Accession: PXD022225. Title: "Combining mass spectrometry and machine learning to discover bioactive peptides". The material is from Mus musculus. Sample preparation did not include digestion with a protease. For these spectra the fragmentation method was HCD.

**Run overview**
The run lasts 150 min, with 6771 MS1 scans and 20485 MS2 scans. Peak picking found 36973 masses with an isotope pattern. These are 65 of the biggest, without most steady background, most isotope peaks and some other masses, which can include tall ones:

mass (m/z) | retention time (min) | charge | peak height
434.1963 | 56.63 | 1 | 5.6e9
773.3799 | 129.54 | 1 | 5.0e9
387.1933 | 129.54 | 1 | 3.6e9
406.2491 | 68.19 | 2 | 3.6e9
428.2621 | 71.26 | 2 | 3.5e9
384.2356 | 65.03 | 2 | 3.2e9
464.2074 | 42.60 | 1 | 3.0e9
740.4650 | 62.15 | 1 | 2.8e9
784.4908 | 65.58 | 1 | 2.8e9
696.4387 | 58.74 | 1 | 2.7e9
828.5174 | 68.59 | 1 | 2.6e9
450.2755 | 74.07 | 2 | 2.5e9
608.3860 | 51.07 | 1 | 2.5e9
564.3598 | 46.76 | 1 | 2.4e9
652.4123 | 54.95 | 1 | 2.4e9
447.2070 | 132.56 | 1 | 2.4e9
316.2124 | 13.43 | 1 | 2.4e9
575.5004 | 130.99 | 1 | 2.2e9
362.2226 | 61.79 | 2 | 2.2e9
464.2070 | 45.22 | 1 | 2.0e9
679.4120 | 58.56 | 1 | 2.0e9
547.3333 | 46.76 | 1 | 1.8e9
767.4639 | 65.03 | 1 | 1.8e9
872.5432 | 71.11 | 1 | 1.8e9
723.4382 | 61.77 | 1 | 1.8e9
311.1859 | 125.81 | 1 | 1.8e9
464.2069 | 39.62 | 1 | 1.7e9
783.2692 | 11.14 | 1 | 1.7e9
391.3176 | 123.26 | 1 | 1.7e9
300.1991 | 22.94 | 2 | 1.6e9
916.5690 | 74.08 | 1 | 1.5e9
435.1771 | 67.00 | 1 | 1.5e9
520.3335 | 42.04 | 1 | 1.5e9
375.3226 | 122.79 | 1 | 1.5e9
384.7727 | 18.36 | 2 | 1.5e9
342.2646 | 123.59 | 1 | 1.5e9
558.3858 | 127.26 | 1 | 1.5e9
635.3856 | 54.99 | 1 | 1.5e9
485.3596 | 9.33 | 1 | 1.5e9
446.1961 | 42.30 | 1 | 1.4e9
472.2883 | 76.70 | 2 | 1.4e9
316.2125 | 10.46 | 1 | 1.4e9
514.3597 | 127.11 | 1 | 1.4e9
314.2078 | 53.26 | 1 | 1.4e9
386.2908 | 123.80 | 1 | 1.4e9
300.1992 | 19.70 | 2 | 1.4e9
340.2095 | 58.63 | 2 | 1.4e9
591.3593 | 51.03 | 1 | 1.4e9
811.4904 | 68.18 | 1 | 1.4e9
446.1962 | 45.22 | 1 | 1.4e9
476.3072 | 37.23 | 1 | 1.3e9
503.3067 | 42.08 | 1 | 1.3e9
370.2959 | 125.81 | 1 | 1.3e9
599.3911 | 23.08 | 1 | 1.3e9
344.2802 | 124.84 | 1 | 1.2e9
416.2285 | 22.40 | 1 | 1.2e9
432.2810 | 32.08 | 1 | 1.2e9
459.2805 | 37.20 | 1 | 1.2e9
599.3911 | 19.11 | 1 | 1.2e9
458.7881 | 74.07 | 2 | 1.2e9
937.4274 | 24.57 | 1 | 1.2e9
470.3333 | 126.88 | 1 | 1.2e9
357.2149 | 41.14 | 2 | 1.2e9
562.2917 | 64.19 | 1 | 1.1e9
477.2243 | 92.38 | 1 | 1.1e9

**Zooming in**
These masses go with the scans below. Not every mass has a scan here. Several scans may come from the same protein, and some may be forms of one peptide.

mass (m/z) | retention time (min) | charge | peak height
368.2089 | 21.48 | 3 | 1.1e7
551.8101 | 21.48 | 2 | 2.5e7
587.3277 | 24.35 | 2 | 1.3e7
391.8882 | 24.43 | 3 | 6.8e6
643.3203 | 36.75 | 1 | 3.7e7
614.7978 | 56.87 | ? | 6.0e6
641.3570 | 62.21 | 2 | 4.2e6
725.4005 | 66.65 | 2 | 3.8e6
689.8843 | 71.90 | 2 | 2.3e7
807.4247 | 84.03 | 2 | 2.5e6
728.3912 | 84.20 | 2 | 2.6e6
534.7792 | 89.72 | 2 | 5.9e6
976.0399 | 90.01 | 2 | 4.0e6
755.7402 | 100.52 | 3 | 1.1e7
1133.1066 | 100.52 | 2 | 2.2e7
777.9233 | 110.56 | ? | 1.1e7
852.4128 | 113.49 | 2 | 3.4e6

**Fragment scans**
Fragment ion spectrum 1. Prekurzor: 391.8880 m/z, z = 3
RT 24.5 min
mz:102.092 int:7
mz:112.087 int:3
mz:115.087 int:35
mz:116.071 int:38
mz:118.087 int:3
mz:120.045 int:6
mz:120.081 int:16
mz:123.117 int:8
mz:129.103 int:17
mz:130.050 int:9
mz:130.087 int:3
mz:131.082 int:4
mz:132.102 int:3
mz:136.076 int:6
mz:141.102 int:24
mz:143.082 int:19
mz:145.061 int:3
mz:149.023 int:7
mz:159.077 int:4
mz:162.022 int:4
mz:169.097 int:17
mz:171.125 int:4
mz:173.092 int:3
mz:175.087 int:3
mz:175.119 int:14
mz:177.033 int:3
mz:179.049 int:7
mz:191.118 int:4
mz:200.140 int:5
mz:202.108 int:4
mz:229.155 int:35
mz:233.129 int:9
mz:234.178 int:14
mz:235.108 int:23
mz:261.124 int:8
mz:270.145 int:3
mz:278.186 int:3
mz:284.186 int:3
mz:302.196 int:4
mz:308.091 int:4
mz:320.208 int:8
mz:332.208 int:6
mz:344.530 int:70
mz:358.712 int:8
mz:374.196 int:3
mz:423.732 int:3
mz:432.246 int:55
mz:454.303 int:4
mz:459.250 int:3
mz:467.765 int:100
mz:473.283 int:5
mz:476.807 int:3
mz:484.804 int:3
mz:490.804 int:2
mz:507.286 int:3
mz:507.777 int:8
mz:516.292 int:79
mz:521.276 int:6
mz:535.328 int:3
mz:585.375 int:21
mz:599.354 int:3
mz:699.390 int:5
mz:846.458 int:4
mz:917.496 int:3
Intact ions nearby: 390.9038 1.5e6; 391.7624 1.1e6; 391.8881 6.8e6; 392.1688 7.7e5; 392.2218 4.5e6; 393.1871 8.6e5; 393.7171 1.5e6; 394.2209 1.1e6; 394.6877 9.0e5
Peptide: AAPAFSRALNR
Conf.: almost certain
Not ruled out: none in contention
Peak assignments:
467.765 → y8++
516.292 → y9++
344.530 → y9+++
432.246 → y7++
115.087 → a2
141.102 → internal AP-CO
235.108 → internal FS
143.082 → b2
169.097 → internal AP
120.081 → imm. F
175.119 → y1
507.777 → y9-NH3++
358.712 → y6++
699.390 → y6-NH3
473.283 → y4
846.458 → y7-NH3
459.250 → y8-NH3++
112.087 → imm. R-NH3
423.732 → y7-NH3++
917.496 → y8-NH3
507.286 → y9-H2O++

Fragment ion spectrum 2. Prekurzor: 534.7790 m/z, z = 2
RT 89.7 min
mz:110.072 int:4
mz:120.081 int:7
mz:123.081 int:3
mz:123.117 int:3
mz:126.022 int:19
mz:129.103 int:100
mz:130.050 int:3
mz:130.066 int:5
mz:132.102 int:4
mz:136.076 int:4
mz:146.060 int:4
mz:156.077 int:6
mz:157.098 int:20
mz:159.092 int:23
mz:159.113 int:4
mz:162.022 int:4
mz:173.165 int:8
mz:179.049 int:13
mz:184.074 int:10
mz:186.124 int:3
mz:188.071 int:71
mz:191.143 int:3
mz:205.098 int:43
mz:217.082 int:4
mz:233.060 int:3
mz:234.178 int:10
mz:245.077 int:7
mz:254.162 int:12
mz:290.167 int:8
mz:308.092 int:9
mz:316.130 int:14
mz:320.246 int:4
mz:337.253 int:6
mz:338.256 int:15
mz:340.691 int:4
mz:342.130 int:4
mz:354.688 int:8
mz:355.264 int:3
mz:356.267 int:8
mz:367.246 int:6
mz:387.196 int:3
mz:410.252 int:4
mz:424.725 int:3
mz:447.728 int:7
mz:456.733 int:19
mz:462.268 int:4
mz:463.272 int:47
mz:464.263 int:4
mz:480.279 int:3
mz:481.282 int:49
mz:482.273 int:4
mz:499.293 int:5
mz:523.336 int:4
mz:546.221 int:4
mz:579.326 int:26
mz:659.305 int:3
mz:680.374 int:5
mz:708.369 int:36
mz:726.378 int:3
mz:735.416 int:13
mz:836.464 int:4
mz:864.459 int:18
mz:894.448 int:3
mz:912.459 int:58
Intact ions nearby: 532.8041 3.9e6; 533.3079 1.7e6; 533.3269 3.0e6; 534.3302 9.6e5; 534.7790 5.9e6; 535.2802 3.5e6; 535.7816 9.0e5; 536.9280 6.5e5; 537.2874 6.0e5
Peptide: GVPRLPDEW
Conf.: almost certain
Not ruled out: none in contention
Peak assignments:
129.103 → a2
912.459 → y7
205.098 → y1
708.369 → internal PRLPDE
579.326 → internal PRLPD
159.092 → imm. W
157.098 → b2
456.733 → y7++
864.459 → b8
316.130 → y2-H2O
735.416 → b7
254.162 → internal PR
447.728 → y7-H2O++
245.077 → internal DE
367.246 → internal PRL
410.252 → b4
546.221 → y4
342.130 → internal PDE
836.464 → a8
217.082 → internal DE-CO
523.336 → b5
482.273 → internal RLPD
894.448 → y7-H2O
659.305 → y5

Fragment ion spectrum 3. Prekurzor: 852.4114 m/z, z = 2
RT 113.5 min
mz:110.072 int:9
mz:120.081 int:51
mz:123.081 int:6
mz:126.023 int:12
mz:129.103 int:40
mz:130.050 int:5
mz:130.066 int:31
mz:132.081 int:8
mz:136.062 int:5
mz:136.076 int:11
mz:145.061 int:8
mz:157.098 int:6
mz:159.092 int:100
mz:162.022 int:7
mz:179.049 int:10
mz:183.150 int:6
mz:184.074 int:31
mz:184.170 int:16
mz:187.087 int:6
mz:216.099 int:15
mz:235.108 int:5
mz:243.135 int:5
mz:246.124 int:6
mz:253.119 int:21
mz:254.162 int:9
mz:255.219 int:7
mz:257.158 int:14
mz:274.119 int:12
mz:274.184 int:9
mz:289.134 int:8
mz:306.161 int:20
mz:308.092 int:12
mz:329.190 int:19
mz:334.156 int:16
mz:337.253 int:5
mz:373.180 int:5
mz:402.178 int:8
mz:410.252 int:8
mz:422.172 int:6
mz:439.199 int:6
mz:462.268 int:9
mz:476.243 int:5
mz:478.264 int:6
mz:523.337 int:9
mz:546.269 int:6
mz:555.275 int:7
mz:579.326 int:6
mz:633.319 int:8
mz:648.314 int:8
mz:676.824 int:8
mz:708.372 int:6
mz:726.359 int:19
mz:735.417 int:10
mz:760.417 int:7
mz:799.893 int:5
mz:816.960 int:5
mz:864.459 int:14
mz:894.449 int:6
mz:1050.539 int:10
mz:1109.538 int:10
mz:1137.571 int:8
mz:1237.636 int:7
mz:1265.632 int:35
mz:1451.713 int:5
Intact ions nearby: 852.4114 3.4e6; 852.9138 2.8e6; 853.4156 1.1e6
Relative to scan 2, this peptide measures about 635.26 Da heavier. Shared peaks include scan 2's b2, b4, b5, b7 and b8.
Peptide: GVPRLPDEWSQWFS
Conf.: almost certain
Not ruled out: none in contention
Peak assignments:
159.092 → imm. W
120.081 → imm. F
129.103 → a2
1265.632 → b11
253.119 → y2
306.161 → internal WF-CO
726.359 → b12++
334.156 → internal WF
216.099 → internal SQ
864.459 → b8
274.119 → internal WS
735.417 → b7
1050.539 → b9
254.162 → internal PR
523.337 → b5
1137.571 → b10
410.252 → b4
633.319 → b11++
402.178 → internal WSQ
1237.636 → a11
439.199 → y3
708.372 → internal PRLPDE
157.098 → b2
246.124 → internal WS-CO
579.326 → internal PRLPD
235.108 → y2-H2O
1451.713 → b12
799.893 → b13++

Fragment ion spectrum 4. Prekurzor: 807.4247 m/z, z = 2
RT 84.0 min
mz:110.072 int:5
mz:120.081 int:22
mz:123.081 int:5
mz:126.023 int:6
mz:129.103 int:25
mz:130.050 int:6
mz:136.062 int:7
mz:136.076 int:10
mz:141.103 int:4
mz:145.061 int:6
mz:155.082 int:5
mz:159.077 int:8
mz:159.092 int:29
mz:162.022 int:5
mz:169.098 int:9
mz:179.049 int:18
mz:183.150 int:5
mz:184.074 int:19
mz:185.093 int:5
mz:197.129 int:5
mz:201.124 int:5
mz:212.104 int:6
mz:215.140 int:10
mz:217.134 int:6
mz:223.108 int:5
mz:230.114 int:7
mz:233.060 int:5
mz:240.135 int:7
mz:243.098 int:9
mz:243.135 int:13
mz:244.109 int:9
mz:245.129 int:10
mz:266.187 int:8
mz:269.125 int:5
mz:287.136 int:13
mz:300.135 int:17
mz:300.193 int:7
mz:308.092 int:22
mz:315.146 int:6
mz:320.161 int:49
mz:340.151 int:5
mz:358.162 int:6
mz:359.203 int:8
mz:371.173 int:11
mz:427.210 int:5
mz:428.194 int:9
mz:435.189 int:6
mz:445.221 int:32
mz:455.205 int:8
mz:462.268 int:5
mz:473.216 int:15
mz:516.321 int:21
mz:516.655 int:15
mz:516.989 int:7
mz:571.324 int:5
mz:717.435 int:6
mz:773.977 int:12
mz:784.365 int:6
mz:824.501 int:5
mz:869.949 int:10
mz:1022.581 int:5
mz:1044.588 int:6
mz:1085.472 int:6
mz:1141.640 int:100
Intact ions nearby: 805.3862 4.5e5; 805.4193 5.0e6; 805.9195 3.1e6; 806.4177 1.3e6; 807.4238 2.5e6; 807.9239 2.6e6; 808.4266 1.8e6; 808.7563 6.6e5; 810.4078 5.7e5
Peptide: SAAGWPGYVRPLPAAT
Conf.: highly likely
Not ruled out: none in contention
Peak assignments:
1141.640 → y11
320.161 → internal GYV
445.221 → a5
159.092 → imm. W
473.216 → b5
287.136 → b4
136.076 → imm. Y
455.205 → b5-H2O
159.077 → b2
240.135 → internal PAA
230.114 → b3
315.146 → internal AGW
1044.588 → y10
212.104 → b3-H2O
571.324 → y11++
269.125 → b4-H2O
824.501 → y8

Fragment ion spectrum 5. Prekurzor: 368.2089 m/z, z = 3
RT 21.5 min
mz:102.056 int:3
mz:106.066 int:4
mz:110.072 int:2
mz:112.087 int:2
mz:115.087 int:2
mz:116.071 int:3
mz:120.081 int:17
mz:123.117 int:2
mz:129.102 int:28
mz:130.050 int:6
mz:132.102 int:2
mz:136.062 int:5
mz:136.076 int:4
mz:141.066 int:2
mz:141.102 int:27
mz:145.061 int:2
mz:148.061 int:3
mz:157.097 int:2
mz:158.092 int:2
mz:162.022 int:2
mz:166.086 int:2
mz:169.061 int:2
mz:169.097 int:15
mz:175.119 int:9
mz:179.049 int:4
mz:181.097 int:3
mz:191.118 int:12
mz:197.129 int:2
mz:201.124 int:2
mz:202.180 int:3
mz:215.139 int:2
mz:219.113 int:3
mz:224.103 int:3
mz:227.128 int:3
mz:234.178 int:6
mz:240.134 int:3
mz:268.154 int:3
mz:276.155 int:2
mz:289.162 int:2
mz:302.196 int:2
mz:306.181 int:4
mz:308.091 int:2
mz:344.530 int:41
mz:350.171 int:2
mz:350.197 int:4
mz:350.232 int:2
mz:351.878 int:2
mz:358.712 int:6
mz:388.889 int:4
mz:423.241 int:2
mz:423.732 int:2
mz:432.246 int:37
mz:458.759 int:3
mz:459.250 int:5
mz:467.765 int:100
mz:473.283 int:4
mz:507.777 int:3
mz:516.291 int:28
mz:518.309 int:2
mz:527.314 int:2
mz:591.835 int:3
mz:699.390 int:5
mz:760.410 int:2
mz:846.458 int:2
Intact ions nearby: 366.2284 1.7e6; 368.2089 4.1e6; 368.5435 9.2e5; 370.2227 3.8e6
Compared with scan 1, the neutral mass is about 71.04 Da lighter. The peaks in common include that scan's y1, y4, y6++, y7++, y8++, y9++ and y9+++.
Peptide: APAFSRALNR
Conf.: almost certain
Not ruled out: none in contention
Peak assignments:
467.765 → y8++
344.530 → y9+++
432.246 → y7++
516.291 → y9++
141.102 → a2
120.081 → imm. F
169.097 → b2
191.118 → internal AF-CO
175.119 → y1
358.712 → y6++
459.250 → y8-NH3++
699.390 → y6-NH3
350.197 → y6-NH3++
473.283 → y4
219.113 → internal AF
240.134 → b3
458.759 → y8-H2O++
507.777 → y9-NH3++
112.087 → imm. R-NH3
423.732 → y7-NH3++
158.092 → y1-NH3
289.162 → y2
423.241 → y7-H2O++
846.458 → y7-NH3

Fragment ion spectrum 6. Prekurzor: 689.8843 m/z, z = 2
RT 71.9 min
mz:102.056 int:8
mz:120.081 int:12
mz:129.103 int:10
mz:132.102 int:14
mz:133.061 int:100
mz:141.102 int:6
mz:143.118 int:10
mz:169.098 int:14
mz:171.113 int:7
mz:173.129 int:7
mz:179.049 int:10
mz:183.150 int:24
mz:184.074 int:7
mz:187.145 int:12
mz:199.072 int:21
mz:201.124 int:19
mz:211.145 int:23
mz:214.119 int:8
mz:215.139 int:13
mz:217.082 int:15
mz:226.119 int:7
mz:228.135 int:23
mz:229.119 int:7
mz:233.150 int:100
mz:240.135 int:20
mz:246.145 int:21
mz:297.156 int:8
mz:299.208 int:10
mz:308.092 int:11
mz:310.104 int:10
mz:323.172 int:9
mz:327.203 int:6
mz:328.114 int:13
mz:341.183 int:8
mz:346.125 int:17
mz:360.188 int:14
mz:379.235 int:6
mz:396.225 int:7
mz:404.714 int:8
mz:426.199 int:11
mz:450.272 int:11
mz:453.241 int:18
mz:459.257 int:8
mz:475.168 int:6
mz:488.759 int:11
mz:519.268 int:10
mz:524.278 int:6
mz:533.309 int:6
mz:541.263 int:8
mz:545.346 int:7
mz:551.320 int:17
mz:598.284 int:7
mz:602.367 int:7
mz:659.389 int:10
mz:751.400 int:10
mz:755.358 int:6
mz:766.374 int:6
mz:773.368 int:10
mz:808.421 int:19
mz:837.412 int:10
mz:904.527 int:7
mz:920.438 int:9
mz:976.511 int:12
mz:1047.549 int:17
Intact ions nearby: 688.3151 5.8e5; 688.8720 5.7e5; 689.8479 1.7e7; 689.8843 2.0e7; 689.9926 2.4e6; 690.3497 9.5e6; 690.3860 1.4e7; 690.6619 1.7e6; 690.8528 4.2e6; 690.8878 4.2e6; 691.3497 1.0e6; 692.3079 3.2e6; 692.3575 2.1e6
Peptide: PLPAATAEGPAAVTL
Conf.: almost certain
Not ruled out: none in contention
Peak assignments:
233.150 → y2
183.150 → a2
211.145 → b2
240.135 → internal PAA
808.421 → b9
1047.549 → b12
551.320 → b6
132.102 → y1
215.139 → y2-H2O
976.511 → b11
450.272 → b5
751.400 → b8
341.183 → internal PAAT
541.263 → internal PAATAE
297.156 → internal GPAA
102.056 → imm. E
226.119 → internal GPA
533.309 → b6-H2O
379.235 → b4

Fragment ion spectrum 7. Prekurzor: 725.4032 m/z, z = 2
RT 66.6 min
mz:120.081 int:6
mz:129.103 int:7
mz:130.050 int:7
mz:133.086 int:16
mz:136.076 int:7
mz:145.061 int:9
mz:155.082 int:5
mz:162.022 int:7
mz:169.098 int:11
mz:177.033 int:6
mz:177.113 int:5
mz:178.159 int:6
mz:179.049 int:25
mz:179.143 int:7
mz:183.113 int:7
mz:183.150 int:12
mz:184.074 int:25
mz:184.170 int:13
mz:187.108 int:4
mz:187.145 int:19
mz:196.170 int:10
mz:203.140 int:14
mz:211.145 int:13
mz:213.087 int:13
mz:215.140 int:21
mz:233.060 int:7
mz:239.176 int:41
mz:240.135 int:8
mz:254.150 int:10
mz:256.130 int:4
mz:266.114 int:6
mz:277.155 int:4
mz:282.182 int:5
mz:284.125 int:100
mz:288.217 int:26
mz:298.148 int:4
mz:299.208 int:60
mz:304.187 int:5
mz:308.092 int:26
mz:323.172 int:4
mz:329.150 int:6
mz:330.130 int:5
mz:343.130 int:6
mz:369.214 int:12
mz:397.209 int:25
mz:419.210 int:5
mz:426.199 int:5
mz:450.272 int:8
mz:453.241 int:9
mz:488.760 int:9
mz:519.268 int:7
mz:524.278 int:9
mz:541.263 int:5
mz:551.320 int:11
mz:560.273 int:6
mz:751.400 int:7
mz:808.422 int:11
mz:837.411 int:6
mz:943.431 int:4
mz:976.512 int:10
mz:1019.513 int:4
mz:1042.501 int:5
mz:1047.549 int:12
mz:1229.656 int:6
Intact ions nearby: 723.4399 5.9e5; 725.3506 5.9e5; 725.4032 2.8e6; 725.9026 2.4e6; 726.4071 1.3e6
Compared with scan 6, this peptide measures about 71.04 Da heavier. Shared peaks include that scan's b2, b5, b6, b8, b9, b11 and b12. Moved by the same mass: scan 6's y1 to 203.140 (y2 here), y2 to 304.187 (y3 here).
Peptide: PLPAATAEGPAAVTLA
Conf.: highly likely
Not ruled out: none in contention
Peak assignments:
203.140 → y2
211.145 → b2
183.150 → a2
1047.549 → b12
551.320 → b6
808.422 → b9
976.512 → b11
450.272 → b5
751.400 → b8
1229.656 → b14-H2O
304.187 → y3

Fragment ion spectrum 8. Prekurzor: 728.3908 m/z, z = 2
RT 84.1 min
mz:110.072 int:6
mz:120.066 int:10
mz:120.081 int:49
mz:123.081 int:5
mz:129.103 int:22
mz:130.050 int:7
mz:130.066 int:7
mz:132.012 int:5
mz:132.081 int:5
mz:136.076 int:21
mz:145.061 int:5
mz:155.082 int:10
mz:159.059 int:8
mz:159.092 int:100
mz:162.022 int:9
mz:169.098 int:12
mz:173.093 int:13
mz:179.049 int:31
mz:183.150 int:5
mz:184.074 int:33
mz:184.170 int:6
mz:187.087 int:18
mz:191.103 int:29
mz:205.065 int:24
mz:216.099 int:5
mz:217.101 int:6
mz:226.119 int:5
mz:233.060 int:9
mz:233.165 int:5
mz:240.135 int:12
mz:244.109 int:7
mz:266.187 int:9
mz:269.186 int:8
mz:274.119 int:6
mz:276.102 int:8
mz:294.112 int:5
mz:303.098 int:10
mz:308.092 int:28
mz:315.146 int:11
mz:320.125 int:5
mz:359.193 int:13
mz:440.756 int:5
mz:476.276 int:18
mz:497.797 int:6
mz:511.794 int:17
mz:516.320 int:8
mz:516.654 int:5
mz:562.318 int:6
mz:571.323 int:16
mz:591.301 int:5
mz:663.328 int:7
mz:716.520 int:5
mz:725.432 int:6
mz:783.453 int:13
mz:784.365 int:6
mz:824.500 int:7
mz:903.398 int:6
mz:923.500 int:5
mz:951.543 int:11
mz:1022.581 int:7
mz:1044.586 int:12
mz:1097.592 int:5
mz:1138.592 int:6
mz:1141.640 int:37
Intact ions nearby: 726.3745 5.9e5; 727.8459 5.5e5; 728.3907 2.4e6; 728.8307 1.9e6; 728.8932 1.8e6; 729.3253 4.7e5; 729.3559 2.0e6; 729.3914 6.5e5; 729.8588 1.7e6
Relative to scan 4, this peptide measures about 158.07 Da lighter. Shared peaks include scan 4's y8, y10, y11 and y11++. Moved by the same mass: scan 4's b5 to 315.146 (b3 here).
Peptide: AGWPGYVRPLPAAT
Conf.: almost certain
Not ruled out: none in contention
Peak assignments:
159.092 → imm. W
1141.640 → y11
191.103 → y2
136.076 → imm. Y
571.323 → y11++
359.193 → y4
173.093 → y2-H2O
240.135 → internal PAA
1044.586 → y10
315.146 → b3
120.066 → y1
824.500 → y8
725.432 → y7
562.318 → y11-H2O++
1097.592 → b10

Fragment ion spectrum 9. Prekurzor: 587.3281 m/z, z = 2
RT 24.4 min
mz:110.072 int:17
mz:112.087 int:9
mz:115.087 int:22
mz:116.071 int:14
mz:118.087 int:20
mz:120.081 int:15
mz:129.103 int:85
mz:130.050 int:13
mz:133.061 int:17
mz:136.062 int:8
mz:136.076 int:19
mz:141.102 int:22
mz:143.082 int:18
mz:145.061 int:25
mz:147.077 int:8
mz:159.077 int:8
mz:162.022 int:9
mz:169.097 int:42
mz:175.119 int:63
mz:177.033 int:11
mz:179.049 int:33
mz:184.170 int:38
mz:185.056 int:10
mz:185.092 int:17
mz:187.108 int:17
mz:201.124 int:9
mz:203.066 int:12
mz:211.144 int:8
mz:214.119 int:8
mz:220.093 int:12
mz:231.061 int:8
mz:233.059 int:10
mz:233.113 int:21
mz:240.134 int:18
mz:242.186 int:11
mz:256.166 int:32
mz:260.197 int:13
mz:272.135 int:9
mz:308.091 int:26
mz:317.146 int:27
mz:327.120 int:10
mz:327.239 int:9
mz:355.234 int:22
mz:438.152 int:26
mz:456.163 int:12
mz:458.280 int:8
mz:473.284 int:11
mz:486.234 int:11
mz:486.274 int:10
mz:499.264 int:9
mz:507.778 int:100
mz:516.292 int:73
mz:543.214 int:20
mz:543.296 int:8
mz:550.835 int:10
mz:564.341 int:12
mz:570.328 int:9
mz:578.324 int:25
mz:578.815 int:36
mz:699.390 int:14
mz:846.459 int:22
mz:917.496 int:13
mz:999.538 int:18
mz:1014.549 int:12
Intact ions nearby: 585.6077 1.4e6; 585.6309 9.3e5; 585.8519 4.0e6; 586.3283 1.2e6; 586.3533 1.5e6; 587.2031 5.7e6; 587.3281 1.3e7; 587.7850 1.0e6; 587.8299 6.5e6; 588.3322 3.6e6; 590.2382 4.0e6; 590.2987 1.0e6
The same neutral mass as scan 1, in a different charge state and at about the same time. Shared peaks include that scan's b2, y1, y4 and y9++.
Peptide: AAPAFSRALNR
Conf.: highly likely
Not ruled out: none in contention
Peak assignments:
507.778 → y9-NH3++
516.292 → y9++
175.119 → y1
578.815 → precursor-NH3++
578.324 → precursor-H2O++
115.087 → a2
846.459 → y7-NH3
240.134 → b3
143.082 → b2
999.538 → b10
120.081 → imm. F
699.390 → y6-NH3
917.496 → y8-NH3
1014.549 → y9-NH3
473.284 → y4
112.087 → imm. R-NH3
272.135 → y2-NH3
543.296 → y10-NH3++

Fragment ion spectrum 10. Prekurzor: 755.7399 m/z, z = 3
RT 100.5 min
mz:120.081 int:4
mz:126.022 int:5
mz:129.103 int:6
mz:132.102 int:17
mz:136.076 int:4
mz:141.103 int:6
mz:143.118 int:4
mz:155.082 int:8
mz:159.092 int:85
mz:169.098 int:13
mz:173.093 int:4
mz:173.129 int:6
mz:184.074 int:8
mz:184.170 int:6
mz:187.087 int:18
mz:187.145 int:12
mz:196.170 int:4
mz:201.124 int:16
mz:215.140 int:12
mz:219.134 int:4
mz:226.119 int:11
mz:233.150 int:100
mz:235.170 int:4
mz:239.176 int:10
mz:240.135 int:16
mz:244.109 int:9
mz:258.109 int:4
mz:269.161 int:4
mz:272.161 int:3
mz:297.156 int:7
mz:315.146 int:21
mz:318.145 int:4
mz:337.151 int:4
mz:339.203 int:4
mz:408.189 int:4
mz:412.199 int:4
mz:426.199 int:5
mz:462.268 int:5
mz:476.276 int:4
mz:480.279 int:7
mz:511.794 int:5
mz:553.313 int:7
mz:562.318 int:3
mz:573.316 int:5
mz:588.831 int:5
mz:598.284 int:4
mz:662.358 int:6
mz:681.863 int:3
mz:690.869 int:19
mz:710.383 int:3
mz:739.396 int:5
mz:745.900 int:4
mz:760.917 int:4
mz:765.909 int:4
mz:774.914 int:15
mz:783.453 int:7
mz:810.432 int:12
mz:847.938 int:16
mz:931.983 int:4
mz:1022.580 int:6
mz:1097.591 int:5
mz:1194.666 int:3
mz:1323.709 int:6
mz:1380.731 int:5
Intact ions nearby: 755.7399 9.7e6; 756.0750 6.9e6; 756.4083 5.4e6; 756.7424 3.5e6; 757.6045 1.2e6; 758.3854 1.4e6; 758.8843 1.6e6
Compared with scan 6, this peptide measures about 886.44 Da heavier. The peaks in common include that scan's y1 and y2. Moved by the same mass: scan 6's b2 to 1097.591 (b10 here).
Peptide: AGWPGYVRPLPAATAEGPAAVTL
Conf.: highly likely
Not ruled out: none in contention
Peak assignments:
233.150 → y2
159.092 → imm. W
315.146 → b3
132.102 → y1
847.938 → b17++
240.135 → internal PAA
201.124 → internal VT
169.098 → internal PA
215.140 → y2-H2O
810.432 → y9-H2O
226.119 → internal GPA
244.109 → internal GW
155.082 → internal PG
297.156 → internal GPAA
173.129 → internal VT-CO
141.103 → internal PA-CO
739.396 → y8-H2O
573.316 → internal PGYVR
1097.591 → b10
931.983 → b19++
136.076 → imm. Y
339.203 → internal PAAV
173.093 → internal AT
258.109 → internal AEG
318.145 → internal PGY
745.900 → b15-H2O++
412.199 → b4
272.161 → internal AVT
710.383 → b14-H2O++

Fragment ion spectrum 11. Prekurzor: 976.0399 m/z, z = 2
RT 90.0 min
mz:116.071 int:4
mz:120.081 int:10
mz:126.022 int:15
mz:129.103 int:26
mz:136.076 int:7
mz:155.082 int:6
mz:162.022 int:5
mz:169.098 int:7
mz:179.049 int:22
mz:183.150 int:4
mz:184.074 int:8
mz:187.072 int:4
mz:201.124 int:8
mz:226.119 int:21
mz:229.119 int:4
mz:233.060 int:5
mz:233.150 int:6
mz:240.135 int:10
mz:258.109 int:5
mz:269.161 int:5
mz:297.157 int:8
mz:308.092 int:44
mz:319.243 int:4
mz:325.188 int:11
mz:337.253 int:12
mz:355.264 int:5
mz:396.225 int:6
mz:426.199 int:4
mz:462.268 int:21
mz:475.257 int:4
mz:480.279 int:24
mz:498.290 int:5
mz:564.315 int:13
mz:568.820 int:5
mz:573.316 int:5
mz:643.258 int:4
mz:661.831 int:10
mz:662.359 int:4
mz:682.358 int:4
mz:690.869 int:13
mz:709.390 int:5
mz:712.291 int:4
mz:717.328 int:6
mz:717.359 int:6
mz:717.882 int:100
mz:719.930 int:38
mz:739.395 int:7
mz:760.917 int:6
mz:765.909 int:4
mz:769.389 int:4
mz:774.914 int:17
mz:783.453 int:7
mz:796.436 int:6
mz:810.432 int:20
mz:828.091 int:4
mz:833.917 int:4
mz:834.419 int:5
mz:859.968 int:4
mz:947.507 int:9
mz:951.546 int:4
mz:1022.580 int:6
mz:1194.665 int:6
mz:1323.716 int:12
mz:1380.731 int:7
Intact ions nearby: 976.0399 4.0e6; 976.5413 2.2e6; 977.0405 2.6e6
Compared with scan 10, this peptide measures about 314.13 Da lighter. Shared peaks include scan 10's y2. Shifted by that mass, divided by the ion's charge: scan 10's b10 to 783.453 (b7 here), b17++ to 690.869 (b14++ here), b19++ to 774.914 (b16++ here).
Peptide: PGYVRPLPAATAEGPAAVTL
Conf.: almost certain
Not ruled out: none in contention
Peak assignments:
226.119 → internal GPA
810.432 → b17++
774.914 → b16++
690.869 → b14++
1323.716 → b13
240.135 → internal PAA
297.157 → internal GPAA
1380.731 → b14
739.395 → b15++
136.076 → imm. Y
783.453 → b7
233.150 → y2
1194.665 → b12
155.082 → b2
1022.580 → b10
258.109 → internal AEG
573.316 → b5
765.909 → b16-H2O++
859.968 → b18++
662.359 → b13++
951.546 → b9
682.358 → b14-NH3++

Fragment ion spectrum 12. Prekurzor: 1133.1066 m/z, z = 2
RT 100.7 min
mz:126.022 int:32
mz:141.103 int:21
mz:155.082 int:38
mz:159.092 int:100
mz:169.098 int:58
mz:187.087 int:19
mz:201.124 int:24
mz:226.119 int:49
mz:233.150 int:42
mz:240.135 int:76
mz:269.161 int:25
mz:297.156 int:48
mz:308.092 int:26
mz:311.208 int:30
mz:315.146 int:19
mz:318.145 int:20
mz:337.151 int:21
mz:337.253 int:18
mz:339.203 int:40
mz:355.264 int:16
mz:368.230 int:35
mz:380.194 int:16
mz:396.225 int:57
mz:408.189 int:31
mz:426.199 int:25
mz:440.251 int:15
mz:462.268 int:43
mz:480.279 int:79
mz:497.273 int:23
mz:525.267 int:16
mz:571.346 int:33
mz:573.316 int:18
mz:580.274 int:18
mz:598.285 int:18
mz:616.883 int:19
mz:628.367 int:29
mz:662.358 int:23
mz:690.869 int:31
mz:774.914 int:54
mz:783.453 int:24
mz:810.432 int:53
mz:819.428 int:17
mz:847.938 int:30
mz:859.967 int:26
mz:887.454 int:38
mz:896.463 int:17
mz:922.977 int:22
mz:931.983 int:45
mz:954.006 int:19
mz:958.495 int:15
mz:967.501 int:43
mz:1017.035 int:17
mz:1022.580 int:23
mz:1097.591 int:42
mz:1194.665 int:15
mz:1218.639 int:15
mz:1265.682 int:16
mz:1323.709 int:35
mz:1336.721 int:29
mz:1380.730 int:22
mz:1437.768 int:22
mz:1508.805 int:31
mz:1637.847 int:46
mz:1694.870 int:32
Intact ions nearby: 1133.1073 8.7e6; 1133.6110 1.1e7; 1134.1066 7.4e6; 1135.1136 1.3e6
The same neutral mass as scan 10, at another charge and at about the same time. Recurring here: that scan's b3, b10, b17++, b19++ and y2.
Peptide: AGWPGYVRPLPAATAEGPAAVTL
Conf.: almost certain
Not ruled out: none in contention
Peak assignments:
159.092 → imm. W
240.135 → internal PAA
810.432 → y9-H2O
226.119 → internal GPA
297.156 → internal GPAA
1637.847 → b16
931.983 → b19++
967.501 → b20++
1097.591 → b10
233.150 → y2
339.203 → internal PAAV
887.454 → b8
571.346 → y6
1694.870 → b17
1508.805 → b15
847.938 → b17++
1336.721 → b13
628.367 → y7
922.977 → b19-H2O++
1437.768 → b14
318.145 → internal PGY
315.146 → b3
573.316 → internal PGYVR
819.428 → b16++
1017.035 → b21++
896.463 → b18++
1265.682 → b12
440.251 → internal PAAVT
958.495 → b20-H2O++

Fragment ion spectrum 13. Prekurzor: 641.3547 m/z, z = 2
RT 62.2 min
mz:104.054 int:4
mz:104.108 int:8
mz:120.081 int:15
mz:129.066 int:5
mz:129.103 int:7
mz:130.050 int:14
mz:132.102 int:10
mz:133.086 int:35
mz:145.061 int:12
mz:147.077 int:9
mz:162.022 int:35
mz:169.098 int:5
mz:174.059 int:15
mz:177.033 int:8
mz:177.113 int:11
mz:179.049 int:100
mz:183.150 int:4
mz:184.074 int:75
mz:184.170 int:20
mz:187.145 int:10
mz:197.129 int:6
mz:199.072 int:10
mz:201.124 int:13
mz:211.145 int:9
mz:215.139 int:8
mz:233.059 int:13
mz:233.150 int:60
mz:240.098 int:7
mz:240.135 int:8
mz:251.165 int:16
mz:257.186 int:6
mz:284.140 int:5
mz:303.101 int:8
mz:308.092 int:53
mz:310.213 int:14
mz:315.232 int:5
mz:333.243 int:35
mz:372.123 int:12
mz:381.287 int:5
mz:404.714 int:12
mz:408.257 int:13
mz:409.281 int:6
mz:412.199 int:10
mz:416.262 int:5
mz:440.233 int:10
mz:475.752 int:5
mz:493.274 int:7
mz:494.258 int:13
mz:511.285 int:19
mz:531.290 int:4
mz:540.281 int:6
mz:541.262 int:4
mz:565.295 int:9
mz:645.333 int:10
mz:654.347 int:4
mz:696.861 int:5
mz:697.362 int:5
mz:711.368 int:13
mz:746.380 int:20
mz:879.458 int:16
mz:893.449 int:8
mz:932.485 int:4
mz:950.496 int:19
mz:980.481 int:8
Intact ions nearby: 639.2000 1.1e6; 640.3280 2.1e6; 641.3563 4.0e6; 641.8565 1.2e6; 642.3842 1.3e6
Against scan 6, the neutral mass is about 97.06 Da lighter. The peaks in common include scan 6's y1 and y2. Shifted by that mass: scan 6's b8 to 654.347 (b7 here), b9 to 711.368 (b8 here), b11 to 879.458 (b10 here), b12 to 950.496 (b11 here).
Peptide: LPAATAEGPAAVTL
Conf.: almost certain
Not ruled out: none in contention
Peak assignments:
233.150 → y2
950.496 → b11
879.458 → b10
711.368 → b8
132.102 → y1
211.145 → b2
215.139 → y2-H2O
654.347 → b7
183.150 → a2
932.485 → b11-H2O

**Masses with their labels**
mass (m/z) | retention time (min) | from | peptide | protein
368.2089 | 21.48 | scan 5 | APAFSRALNR | Hspb1
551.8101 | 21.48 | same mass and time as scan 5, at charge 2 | APAFSRALNR | Hspb1
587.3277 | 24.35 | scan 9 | AAPAFSRALNR | Hspb1
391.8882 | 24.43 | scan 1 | AAPAFSRALNR | Hspb1
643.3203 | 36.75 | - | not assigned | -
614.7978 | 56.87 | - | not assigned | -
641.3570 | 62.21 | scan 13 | LPAATAEGPAAVTL | Hspb1
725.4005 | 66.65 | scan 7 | PLPAATAEGPAAVTLA | Hspb1
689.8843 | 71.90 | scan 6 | PLPAATAEGPAAVTL | Hspb1
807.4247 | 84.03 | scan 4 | SAAGWPGYVRPLPAAT | Hspb1
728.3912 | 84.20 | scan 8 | AGWPGYVRPLPAAT | Hspb1
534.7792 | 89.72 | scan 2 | GVPRLPDEW | Hspb1
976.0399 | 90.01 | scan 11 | PGYVRPLPAATAEGPAAVTL | Hspb1
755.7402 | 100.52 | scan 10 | AGWPGYVRPLPAATAEGPAAVTL | Hspb1
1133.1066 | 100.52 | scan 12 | AGWPGYVRPLPAATAEGPAAVTL | Hspb1
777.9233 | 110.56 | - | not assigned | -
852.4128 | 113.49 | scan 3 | GVPRLPDEWSQWFS | Hspb1

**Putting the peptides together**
- Scans 1, 2, 3, 4, 5, 6, 7, 8, 9, 10, 11, 12 and 13: 11 peptides of Heat shock protein beta-1 (Hspb1, P14602). These scans cover residues 35-83 of its 209 residues.